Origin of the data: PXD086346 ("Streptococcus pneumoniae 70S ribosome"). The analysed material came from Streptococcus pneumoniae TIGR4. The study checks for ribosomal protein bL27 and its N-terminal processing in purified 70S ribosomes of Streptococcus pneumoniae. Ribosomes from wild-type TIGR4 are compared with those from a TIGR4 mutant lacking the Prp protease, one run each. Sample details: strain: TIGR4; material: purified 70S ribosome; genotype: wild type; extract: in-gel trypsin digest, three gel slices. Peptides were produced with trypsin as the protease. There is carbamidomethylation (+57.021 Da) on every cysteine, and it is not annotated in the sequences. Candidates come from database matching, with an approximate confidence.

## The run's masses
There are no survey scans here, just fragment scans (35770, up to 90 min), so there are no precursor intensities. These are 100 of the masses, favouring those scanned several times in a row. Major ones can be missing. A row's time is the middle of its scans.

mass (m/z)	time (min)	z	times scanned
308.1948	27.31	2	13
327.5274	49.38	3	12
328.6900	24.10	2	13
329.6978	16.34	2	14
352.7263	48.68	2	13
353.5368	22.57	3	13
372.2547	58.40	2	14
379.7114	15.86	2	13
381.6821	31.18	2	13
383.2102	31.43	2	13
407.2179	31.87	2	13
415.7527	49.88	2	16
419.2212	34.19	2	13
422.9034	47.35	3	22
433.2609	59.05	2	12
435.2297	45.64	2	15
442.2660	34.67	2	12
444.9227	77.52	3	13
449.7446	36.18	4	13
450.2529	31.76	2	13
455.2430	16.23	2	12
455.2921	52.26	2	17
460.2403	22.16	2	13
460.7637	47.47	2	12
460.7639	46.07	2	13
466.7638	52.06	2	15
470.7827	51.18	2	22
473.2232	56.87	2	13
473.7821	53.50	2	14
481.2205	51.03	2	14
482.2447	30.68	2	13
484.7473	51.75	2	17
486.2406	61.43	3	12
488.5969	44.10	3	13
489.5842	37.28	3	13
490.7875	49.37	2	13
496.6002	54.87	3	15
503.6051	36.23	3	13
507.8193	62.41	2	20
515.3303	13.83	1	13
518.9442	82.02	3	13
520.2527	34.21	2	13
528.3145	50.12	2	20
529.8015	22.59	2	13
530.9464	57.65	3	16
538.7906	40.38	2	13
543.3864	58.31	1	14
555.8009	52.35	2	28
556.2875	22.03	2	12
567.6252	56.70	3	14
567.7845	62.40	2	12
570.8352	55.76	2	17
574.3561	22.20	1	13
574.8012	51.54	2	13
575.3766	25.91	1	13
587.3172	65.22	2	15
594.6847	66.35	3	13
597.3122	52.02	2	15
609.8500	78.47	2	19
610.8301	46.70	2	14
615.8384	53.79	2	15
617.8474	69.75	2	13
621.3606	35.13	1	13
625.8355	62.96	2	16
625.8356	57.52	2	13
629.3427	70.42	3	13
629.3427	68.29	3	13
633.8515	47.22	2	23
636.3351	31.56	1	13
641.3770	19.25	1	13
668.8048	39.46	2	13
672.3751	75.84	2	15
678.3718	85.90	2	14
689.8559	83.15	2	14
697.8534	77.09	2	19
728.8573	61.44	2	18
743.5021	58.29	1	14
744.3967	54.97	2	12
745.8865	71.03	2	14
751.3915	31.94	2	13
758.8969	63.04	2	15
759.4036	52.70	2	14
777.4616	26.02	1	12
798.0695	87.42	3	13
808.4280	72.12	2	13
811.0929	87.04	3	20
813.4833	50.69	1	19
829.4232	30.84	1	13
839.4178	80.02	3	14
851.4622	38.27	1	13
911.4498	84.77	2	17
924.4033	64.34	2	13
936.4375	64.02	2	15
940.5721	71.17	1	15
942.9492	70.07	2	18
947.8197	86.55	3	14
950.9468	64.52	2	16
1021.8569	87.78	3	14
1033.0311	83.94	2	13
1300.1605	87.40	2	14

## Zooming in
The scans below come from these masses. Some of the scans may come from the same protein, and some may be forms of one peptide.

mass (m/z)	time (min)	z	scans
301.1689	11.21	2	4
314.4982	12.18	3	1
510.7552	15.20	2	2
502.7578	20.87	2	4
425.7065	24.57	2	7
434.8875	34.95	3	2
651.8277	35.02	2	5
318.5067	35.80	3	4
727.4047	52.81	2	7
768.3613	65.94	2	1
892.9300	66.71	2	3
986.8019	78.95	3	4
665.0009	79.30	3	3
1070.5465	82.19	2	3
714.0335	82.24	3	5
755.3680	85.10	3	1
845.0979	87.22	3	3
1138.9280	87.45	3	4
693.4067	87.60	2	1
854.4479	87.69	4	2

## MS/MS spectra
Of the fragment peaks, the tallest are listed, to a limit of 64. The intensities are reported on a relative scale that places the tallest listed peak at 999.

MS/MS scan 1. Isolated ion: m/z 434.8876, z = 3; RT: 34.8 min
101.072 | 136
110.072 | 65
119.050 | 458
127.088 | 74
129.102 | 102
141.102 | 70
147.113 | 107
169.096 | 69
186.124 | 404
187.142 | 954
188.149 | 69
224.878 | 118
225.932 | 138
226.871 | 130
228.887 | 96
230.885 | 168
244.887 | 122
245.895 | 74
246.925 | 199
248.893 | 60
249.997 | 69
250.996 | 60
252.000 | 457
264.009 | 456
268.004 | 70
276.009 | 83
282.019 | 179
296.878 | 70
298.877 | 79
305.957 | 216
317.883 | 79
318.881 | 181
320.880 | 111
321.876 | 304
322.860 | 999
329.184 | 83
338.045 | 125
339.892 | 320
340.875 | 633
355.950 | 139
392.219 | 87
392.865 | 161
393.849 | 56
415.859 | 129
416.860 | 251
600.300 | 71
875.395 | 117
Interpretation: TLNVGSMAHSTGK (strong)
Peaks accounted for: a2 at 187.142, y2-H2O at 186.124, y9 at 875.395, y1 at 147.113, y1-H2O at 129.102, y4 at 392.219, b3 at 329.184, y6 at 600.300, imm H at 110.072

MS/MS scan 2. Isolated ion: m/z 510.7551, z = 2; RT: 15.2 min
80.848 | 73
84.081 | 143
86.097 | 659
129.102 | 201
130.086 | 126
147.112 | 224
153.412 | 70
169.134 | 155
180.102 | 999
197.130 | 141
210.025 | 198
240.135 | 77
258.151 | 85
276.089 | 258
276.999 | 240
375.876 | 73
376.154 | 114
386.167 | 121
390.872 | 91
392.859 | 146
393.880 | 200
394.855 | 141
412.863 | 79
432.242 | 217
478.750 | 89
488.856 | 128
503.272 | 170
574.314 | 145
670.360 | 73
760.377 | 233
Interpretation: LM(+15.99)DAAAGVEK (very strong)
Peaks accounted for: imm L/I at 86.097, y8 at 760.377, y1 at 147.112, y4 at 432.242, y1-H2O at 129.102, y5 at 503.272, y6 at 574.314, imm K-NH3 at 84.081, y1-NH3 at 130.086, b3 at 376.154, parent-CH4SO++ at 478.750

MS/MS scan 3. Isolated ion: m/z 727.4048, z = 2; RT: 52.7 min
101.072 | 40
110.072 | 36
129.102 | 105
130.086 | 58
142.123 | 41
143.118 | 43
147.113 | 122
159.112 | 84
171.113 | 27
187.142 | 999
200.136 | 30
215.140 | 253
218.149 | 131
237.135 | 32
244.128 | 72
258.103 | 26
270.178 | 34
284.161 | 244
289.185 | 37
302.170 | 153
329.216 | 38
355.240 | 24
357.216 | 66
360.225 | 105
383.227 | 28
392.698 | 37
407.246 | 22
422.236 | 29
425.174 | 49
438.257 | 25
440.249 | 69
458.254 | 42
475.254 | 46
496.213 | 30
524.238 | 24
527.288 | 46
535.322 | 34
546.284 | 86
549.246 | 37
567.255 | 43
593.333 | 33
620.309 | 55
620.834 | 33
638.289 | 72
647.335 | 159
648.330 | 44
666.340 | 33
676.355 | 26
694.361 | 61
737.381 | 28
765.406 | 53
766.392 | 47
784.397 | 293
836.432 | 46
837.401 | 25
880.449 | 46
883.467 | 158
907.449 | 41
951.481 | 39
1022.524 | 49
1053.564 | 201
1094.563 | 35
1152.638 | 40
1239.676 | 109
Interpretation: TISVGLVHTADAAAK (very strong)
Peaks accounted for: a2 at 187.142, y8 at 784.397, b2 at 215.140, b3-H2O at 284.161, y11 at 1053.564, y7 at 647.335, y9 at 883.467, b3 at 302.170, y2 at 218.149, y1 at 147.113, y13 at 1239.676, y4 at 360.225, y1-H2O at 129.102, y6 at 546.284, SVG internal at 244.128, b5-H2O at 440.249, y1-NH3 at 130.086, HTAD internal at 425.174, y8-H2O at 766.392, y5 at 475.254, y11++ at 527.288, GL-CO internal at 143.118, b5 at 458.254, y12 at 1152.638, y3 at 289.185, y8++ at 392.698, imm H at 110.072, b11 at 1094.563, VH internal at 237.135, b4-H2O at 383.227, GL internal at 171.113

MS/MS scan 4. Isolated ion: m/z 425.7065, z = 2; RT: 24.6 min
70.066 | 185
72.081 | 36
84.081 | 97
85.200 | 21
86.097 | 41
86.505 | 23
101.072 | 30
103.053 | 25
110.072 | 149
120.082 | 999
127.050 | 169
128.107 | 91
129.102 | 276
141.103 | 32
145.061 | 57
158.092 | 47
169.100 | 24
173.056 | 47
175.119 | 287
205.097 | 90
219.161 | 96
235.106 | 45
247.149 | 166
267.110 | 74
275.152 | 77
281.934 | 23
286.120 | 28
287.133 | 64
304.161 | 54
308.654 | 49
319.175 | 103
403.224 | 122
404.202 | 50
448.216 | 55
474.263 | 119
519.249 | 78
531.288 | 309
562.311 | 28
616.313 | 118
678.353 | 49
Interpretation: GDFGAVER (very strong)
Peaks accounted for: imm F at 120.082, y5 at 531.288, y1 at 175.119, y3 at 403.224, y4 at 474.263, FG internal at 205.097, y2-NH3 at 287.133, a2 at 145.061, y2 at 304.161, y6 at 678.353, y1-NH3 at 158.092, b2 at 173.056, imm V at 72.081

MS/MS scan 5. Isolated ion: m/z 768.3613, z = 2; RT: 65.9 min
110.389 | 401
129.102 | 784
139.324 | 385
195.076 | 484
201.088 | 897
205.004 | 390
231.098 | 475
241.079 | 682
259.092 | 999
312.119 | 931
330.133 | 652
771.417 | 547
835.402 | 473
Interpretation: EEAEELGM(+15.99)ELLEK (weak)
Peaks accounted for: b2 at 259.092, b3-H2O at 312.119, EA internal at 201.088, y1-H2O at 129.102, b2-H2O at 241.079, b3 at 330.133, a2 at 231.098

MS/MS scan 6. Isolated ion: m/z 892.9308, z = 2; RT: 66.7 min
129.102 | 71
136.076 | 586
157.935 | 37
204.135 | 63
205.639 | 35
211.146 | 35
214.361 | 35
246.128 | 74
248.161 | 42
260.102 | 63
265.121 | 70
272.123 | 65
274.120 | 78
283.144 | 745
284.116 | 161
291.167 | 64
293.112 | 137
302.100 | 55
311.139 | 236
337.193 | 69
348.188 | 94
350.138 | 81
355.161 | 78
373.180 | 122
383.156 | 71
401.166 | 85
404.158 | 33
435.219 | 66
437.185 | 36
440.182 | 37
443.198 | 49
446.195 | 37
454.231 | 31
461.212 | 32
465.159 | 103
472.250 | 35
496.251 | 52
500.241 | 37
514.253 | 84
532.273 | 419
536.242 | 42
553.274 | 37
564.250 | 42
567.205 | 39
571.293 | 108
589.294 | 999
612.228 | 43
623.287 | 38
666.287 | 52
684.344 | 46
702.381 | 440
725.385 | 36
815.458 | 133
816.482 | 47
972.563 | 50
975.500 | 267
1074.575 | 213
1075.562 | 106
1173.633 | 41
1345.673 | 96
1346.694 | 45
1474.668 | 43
Interpretation: FYEGDVVCIIGPSGSGK (very strong)
Peaks accounted for: y7 at 589.294, a2 at 283.144, imm Y at 136.076, y8 at 702.381, y6 at 532.273, y10 at 975.500, b2 at 311.139, y11 at 1074.575, YE internal at 293.112, y9 at 815.458, YEGD internal at 465.159, y14 at 1345.673, y4 at 348.188, EGDV internal at 401.166, YEG internal at 350.138, y1-H2O at 129.102, YE-CO internal at 265.121, y5 at 435.219, GDV internal at 272.123, y3 at 291.167, y2 at 204.135, EGD internal at 302.100, b5 at 612.228, y12 at 1173.633, b3 at 440.182

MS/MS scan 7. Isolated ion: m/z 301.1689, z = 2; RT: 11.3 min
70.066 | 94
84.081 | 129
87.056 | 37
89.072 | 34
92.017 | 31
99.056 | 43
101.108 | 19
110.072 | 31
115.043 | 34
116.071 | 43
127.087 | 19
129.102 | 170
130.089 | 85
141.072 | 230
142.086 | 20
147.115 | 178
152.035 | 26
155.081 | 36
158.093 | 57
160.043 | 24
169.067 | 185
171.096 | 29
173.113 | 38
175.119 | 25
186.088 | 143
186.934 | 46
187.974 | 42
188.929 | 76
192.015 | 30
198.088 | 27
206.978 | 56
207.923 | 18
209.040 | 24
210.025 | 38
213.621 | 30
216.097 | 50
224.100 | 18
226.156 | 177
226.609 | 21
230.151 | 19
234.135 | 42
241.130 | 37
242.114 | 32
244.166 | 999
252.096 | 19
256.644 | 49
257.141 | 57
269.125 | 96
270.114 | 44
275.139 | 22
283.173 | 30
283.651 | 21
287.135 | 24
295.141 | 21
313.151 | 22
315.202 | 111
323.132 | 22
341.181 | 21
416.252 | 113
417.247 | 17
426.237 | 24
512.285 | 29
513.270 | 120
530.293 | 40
Interpretation: not identified

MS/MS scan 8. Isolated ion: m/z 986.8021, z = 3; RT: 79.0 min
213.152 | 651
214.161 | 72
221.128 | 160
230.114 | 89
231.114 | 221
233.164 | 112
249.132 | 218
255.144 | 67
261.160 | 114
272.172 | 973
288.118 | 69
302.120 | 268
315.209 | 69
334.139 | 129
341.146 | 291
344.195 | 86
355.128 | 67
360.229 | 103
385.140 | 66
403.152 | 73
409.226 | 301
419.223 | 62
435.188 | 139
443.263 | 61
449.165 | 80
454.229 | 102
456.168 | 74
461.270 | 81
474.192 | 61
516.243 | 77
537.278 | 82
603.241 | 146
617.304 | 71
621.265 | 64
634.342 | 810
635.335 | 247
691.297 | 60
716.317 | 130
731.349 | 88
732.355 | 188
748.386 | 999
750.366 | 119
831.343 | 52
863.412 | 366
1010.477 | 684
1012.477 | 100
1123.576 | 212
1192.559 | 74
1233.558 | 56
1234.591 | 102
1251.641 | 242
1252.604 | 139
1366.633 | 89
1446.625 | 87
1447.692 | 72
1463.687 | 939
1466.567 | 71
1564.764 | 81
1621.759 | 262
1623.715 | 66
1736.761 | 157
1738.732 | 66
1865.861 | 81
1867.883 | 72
Interpretation: VIFTADGEFLEDGTPDQIFDNPQHPR (very strong)
Peaks accounted for: y6 at 748.386, y2 at 272.172, y12 at 1463.687, y5 at 634.342, y8 at 1010.477, y7 at 863.412, y3 at 409.226, PDQ internal at 341.146, y14 at 1621.759, y10 at 1251.641, y9 at 1123.576, y12++ at 732.355, FTAD internal at 435.188, GEF internal at 334.139, IF internal at 261.160, IF-CO internal at 233.164, b3 at 360.229, y10-NH3 at 1234.591, PDQI internal at 454.229, y11 at 1366.633, y6-NH3 at 731.349, y13 at 1564.764, y16 at 1865.861, b4 at 461.270, DGEF internal at 449.165, y5-NH3 at 617.304, TAD internal at 288.118, y2-NH3 at 255.144, b4-H2O at 443.263

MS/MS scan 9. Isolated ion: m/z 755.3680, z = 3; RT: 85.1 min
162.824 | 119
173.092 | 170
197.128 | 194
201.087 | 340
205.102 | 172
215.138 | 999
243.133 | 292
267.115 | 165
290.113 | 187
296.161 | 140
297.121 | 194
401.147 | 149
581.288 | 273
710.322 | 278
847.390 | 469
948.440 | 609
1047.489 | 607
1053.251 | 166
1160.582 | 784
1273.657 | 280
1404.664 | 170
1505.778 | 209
Interpretation: ELAEQGMTMIIVTHEMGFAR (strong)
Peaks accounted for: a2 at 215.138, y10 at 1160.582, y8 at 948.440, y9 at 1047.489, y7 at 847.390, AE internal at 201.087, b2 at 243.133, y11 at 1273.657, y6 at 710.322, y5 at 581.288, y13 at 1505.778, AE-CO internal at 173.092, b3-H2O at 296.161

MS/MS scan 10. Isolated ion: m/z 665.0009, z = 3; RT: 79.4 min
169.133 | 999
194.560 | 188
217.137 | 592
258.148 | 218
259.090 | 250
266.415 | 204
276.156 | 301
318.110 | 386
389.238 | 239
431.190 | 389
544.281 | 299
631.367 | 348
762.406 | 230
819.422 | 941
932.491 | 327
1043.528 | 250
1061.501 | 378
Interpretation: LMTKEEAEELGMELLEK (strong)
Peaks accounted for: y7 at 819.422, a2 at 217.137, GME internal at 318.110, b9 at 1061.501, y5 at 631.367, y2 at 276.156, y9-H2O at 1043.528, y3 at 389.238, y6 at 762.406, y2-H2O at 258.148

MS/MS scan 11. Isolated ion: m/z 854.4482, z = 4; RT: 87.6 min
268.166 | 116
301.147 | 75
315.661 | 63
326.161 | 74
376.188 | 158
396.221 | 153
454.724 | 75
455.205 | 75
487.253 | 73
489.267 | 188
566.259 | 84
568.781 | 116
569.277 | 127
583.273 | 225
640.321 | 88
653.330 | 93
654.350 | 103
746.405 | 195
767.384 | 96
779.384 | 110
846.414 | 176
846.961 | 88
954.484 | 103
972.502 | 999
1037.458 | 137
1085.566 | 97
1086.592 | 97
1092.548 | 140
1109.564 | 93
Interpretation: ALPEELNPVEEVASAAAAPVAQTAIPEGTVIGDGK (weak)
Peaks accounted for: y10 at 972.502, PEELN internal at 583.273, y8 at 746.405, y5 at 489.267, y4 at 376.188, PVAQ internal at 396.221, b10 at 1092.548, APV internal at 268.166, y10-H2O at 954.484, y11 at 1085.566, b7 at 767.384, y3-H2O at 301.147

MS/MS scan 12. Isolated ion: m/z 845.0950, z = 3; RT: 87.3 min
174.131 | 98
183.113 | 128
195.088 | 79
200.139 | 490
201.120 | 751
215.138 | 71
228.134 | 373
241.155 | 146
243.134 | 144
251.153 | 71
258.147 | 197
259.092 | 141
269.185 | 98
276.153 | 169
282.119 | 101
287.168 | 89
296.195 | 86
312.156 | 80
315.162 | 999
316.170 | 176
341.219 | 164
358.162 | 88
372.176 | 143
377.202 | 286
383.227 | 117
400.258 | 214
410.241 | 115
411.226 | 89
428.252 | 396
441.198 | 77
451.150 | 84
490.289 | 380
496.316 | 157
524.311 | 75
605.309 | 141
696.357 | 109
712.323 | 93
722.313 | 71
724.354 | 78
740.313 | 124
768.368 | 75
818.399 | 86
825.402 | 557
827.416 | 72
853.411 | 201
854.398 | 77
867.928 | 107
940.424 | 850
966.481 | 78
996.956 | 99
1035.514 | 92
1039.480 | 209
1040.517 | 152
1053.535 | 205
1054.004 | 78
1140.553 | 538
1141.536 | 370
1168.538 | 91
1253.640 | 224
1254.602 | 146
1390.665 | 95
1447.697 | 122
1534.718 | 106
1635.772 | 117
Interpretation: SLNLLEEVTSGHITVN(+0.98)GYDLTEK (very strong)
Peaks accounted for: b3 at 315.162, y8 at 940.424, b2 at 201.120, y7 at 825.402, y10 at 1140.553, LN-CO internal at 200.139, b4 at 428.252, y4 at 490.289, LN internal at 228.134, y3 at 377.202, y11 at 1253.640, y9 at 1039.480, y19++ at 1053.535, y2-H2O at 258.147, y2 at 276.153, LNL internal at 341.219, LE internal at 243.134, LEE internal at 372.176, y5 at 605.309, EE internal at 259.092, b2-H2O at 183.113, y13 at 1447.697, y15 at 1635.772, b4-H2O at 410.241, y16++ at 867.928, y14 at 1534.718, SGH internal at 282.119, y18++ at 996.956, y12 at 1390.665, b4-NH3 at 411.226, a3 at 287.168, EEV internal at 358.162, y15++ at 818.399, GH internal at 195.088, y13++ at 724.354, b5-NH3 at 524.311, y6 at 768.368, IT internal at 215.138

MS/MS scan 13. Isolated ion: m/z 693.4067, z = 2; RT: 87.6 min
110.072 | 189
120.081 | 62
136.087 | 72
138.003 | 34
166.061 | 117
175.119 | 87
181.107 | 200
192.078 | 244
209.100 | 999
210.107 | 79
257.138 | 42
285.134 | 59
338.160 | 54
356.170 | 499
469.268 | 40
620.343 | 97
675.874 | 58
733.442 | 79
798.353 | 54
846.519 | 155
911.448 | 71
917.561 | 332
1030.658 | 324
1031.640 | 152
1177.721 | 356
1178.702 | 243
Interpretation: AHFIALLFQGLR (very strong)
Peaks accounted for: b2 at 209.100, b3 at 356.170, y10 at 1177.721, y8 at 917.561, y9 at 1030.658, a2 at 181.107, imm H at 110.072, y7 at 846.519, y5 at 620.343, y1 at 175.119, y6 at 733.442, imm F at 120.081, HF internal at 285.134, b3-H2O at 338.160, HF-CO internal at 257.138

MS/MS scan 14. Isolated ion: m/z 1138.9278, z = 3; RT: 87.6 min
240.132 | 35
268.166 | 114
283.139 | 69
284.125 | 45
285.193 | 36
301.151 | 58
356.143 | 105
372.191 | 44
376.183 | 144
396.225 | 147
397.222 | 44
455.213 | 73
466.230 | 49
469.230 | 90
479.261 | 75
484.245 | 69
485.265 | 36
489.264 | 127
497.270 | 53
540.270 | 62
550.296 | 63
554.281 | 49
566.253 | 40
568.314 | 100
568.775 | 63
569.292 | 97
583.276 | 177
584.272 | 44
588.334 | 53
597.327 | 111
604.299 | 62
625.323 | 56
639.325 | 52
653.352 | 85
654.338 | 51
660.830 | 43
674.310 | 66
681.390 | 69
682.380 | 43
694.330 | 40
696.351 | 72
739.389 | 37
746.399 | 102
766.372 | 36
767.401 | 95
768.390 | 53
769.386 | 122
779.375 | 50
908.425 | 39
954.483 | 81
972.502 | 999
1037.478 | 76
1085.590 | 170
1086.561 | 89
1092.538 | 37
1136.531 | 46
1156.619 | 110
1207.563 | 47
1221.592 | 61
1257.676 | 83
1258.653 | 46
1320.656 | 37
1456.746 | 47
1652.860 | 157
Interpretation: ALPEELNPVEEVASAAAAPVAQTAIPEGTVIGDGK (strong)
Peaks accounted for: y10 at 972.502, y11 at 1085.590, y17 at 1652.860, PVAQ internal at 396.225, y4 at 376.183, y5 at 489.264, APV internal at 268.166, PEGTVI internal at 597.327, y12 at 1156.619, PEE internal at 356.143, y8 at 746.399, b7 at 767.401, LPEE internal at 469.230, b6 at 653.352, y13 at 1257.676, y10-H2O at 954.483, PVEE internal at 455.213, b5 at 540.270, b11 at 1221.592, y3-H2O at 301.151, PVAQT internal at 497.270, y6 at 588.334, PVEEV internal at 554.281, y15 at 1456.746, PEG internal at 284.125, b12 at 1320.656, b10 at 1092.538, AAP internal at 240.132

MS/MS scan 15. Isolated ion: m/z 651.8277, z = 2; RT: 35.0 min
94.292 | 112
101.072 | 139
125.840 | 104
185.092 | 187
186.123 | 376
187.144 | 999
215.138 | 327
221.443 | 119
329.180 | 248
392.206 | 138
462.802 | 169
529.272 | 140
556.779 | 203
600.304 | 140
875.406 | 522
The same neutral mass as scan 1, in a different charge state and at about the same time. Shared peaks include that scan's b3, y6 and y9.
Interpretation: TLNVGSMAHSTGK (strong)
Peaks accounted for: a2 at 187.144, y9 at 875.406, y2-H2O at 186.123, b2 at 215.138, b3 at 329.180, y6 at 600.304, y5 at 529.272

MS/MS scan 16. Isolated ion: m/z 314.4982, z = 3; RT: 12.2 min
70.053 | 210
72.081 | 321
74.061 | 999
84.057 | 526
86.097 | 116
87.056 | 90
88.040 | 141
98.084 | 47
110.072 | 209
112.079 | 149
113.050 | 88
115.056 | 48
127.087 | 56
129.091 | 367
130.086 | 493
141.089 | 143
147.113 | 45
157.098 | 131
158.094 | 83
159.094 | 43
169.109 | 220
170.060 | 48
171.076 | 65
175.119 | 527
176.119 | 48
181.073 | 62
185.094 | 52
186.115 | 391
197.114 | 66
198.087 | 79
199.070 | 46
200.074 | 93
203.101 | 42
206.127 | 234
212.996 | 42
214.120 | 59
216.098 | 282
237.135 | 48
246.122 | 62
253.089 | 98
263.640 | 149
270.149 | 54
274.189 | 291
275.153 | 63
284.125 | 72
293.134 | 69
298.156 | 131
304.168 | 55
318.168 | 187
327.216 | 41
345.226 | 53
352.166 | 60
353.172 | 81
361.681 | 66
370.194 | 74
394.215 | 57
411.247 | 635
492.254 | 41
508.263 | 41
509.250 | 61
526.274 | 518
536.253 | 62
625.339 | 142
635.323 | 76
Interpretation: TTNVDHVR (very strong)
Peaks accounted for: a1 at 74.061, y3 at 411.247, y1 at 175.119, y4 at 526.274, imm V at 72.081, y2 at 274.189, TN internal at 216.098, y3++ at 206.127, imm H at 110.072, y4++ at 263.640, y5 at 625.339, imm D at 88.040, imm N at 87.056, y1-NH3 at 158.094, TN-H2O internal at 198.087, y6++ at 370.194, y6-NH3++ at 361.681, y4-NH3 at 509.250, NV internal at 214.120, y3-NH3 at 394.215, y5-H2O++ at 304.168, b2-H2O at 185.094, HV internal at 237.135, b2 at 203.101, y4-H2O at 508.263

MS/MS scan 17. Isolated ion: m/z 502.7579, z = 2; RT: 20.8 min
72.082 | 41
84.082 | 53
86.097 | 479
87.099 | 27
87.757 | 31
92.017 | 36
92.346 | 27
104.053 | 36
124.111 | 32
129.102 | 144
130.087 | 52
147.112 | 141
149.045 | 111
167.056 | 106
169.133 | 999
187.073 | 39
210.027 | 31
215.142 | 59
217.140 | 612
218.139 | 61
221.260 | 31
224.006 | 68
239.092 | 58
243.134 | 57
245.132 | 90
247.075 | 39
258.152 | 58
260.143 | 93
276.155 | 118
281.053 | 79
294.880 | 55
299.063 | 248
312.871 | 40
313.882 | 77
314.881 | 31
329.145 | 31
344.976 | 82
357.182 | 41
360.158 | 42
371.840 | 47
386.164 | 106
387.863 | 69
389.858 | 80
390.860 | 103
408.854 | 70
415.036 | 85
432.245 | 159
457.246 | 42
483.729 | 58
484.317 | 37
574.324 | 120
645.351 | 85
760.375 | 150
Compared with scan 2, the neutral mass is about 15.99 Da lighter. Recurring here: scan 2's y1, y4, y6 and y8. Moved by the same mass: that scan's b3 to 360.158.
Interpretation: LMDAAAGVEK (very strong)
Peaks accounted for: a2 at 217.140, imm L/I at 86.097, y4 at 432.245, y8 at 760.375, y1-H2O at 129.102, y1 at 147.112, y6 at 574.324, y2 at 276.155, b2 at 245.132, y7 at 645.351, imm K-NH3 at 84.082, y1-NH3 at 130.087, b3 at 360.158, imm V at 72.082, imm M at 104.053, DAAA internal at 329.145, imm L/I isotope at 87.099

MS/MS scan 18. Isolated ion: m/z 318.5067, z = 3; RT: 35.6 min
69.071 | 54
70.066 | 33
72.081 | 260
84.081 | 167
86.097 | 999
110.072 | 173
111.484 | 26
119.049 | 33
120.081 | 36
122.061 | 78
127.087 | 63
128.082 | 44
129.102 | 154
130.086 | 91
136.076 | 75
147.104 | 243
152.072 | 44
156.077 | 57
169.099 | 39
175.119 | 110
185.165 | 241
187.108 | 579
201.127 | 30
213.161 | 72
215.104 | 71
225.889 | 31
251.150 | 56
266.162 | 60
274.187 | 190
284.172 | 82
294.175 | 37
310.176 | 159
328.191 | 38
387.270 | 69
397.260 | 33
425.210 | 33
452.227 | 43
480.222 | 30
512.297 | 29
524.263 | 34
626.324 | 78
Interpretation: IDVNDLHK (strong)
Peaks accounted for: imm L/I at 86.097, DV-CO internal at 187.108, imm V at 72.081, imm H at 110.072, imm K-NH3 at 84.081, b3-H2O at 310.176, y1-H2O at 129.102, y1-NH3 at 130.086, y2 at 284.172, y5 at 626.324, DV internal at 215.104, y2-H2O at 266.162, LH internal at 251.150, b3 at 328.191, y3 at 397.260, b4-NH3 at 425.210, NDLH internal at 480.222, a2 at 201.127

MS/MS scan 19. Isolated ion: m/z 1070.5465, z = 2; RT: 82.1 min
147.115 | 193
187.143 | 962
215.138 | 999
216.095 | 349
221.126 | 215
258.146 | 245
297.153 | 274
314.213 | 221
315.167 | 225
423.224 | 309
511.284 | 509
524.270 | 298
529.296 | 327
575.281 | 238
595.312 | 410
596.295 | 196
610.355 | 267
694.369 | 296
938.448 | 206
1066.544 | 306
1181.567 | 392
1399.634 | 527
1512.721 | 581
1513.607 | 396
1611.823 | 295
Interpretation: TLVNTVLSMDKEDVATFEK (very strong)
Peaks accounted for: b2 at 215.138, a2 at 187.143, y13 at 1512.721, y12 at 1399.634, b5-H2O at 511.284, y5 at 595.312, y10 at 1181.567, b5 at 529.296, y3 at 423.224, y9 at 1066.544, y4 at 524.270, y6 at 694.369, y14 at 1611.823, VNT-H2O internal at 297.153, b6-H2O at 610.355, y2-H2O at 258.146, VNT internal at 315.167, b3 at 314.213, y8 at 938.448, y1 at 147.115

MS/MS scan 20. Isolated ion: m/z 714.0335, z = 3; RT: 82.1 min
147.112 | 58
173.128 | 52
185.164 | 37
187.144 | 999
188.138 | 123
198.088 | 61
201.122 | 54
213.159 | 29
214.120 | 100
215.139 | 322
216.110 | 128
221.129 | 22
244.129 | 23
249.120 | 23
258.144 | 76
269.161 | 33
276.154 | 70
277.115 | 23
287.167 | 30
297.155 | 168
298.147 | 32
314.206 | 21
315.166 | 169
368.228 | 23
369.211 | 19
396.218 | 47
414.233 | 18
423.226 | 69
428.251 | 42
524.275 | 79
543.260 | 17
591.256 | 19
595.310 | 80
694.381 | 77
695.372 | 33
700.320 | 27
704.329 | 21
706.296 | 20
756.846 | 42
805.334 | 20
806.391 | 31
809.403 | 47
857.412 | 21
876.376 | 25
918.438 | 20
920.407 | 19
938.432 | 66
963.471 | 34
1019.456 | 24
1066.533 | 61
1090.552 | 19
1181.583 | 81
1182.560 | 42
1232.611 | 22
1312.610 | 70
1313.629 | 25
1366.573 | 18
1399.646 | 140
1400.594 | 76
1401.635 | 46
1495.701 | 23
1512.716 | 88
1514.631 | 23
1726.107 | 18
Same neutral mass as scan 19, at another charge and at about the same time. Recurring here: that scan's y4, y5, y6, y8, y9, y10, y12 and y13.
Interpretation: TLVNTVLSMDKEDVATFEK (very strong)
Peaks accounted for: a2 at 187.144, b2 at 215.139, VNT internal at 315.166, VNT-H2O internal at 297.155, y12 at 1399.646, VN internal at 214.120, y13 at 1512.716, y10 at 1181.583, y5 at 595.310, y4 at 524.275, y6 at 694.381, y2-H2O at 258.144, y2 at 276.154, y11 at 1312.610, y3 at 423.226, y8 at 938.432, y9 at 1066.533, y1 at 147.112, TV internal at 201.122, TV-CO internal at 173.128, y7 at 809.403, b4 at 428.251, LV-CO internal at 185.164, y17++ at 963.471, y14++ at 806.391, LV internal at 213.159, y12++ at 700.320, DK internal at 244.129, y13-NH3 at 1495.701, b3 at 314.206, VNTV internal at 414.233

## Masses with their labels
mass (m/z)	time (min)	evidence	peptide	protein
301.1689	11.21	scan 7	unlabelled	-
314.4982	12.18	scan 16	TTNVDHVR	Amino acid ABC transporter, ATP-binding protein (A0A0H2UQ97)
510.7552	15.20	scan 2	LM(+15.99)DAAAGVEK	manL
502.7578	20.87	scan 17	LMDAAAGVEK	manL
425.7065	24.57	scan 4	GDFGAVER	manM
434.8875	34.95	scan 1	TLNVGSMAHSTGK	manL
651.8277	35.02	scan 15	TLNVGSMAHSTGK	manL
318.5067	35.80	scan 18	IDVNDLHK	Amino acid ABC transporter, ATP-binding protein (A0A0H2UQ97)
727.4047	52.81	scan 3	TISVGLVHTADAAAK	manM
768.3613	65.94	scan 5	EEAEELGM(+15.99)ELLEK (uncertain)	Amino acid ABC transporter, ATP-binding protein (A0A0H2UQ97), if the peptide is right
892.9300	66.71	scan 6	FYEGDVVCIIGPSGSGK	Amino acid ABC transporter, ATP-binding protein (A0A0H2UQ97)
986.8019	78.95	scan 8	VIFTADGEFLEDGTPDQIFDNPQHPR	Amino acid ABC transporter, ATP-binding protein (A0A0H2UQ97)
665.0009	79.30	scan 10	LMTKEEAEELGMELLEK	Amino acid ABC transporter, ATP-binding protein (A0A0H2UQ97)
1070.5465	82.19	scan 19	TLVNTVLSMDKEDVATFEK	manL
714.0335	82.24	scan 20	TLVNTVLSMDKEDVATFEK	manL
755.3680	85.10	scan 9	ELAEQGMTMIIVTHEMGFAR	Amino acid ABC transporter, ATP-binding protein (A0A0H2UQ97)
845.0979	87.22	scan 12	SLNLLEEVTSGHITVN(+0.98)GYDLTEK	Amino acid ABC transporter, ATP-binding protein (A0A0H2UQ97)
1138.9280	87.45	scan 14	ALPEELNPVEEVASAAAAPVAQTAIPEGTVIGDGK	manL
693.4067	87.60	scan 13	AHFIALLFQGLR	manM
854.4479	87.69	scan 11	ALPEELNPVEEVASAAAAPVAQTAIPEGTVIGDGK (uncertain)	manL, if the peptide is right

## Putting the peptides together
- Scans 1, 2, 14, 15, 17, 19 and 20: 4 peptides of PTS system mannose-specific EIIAB component (manL, A0A0H2UN99). These scans cover residues 111-120, 135-169 and 270-301 of its 332 residues. Scan 11 may belong here too.
- Scans 3, 4 and 13: 3 peptides of PTS system, mannose-specific IIC component (manM, A0A0H2UNA0). These scans cover residues 117-131 and 133-152 of its 267 residues.
- Scans 6, 8, 9, 10, 12, 16 and 18: 7 peptides of Amino acid ABC transporter, ATP-binding protein (SP_1242, A0A0H2UQ97). These scans cover residues 6-13, 28-44, 50-80, 111-127, 185-204 and 210-235 of its 246 residues. Scan 5 may belong here too.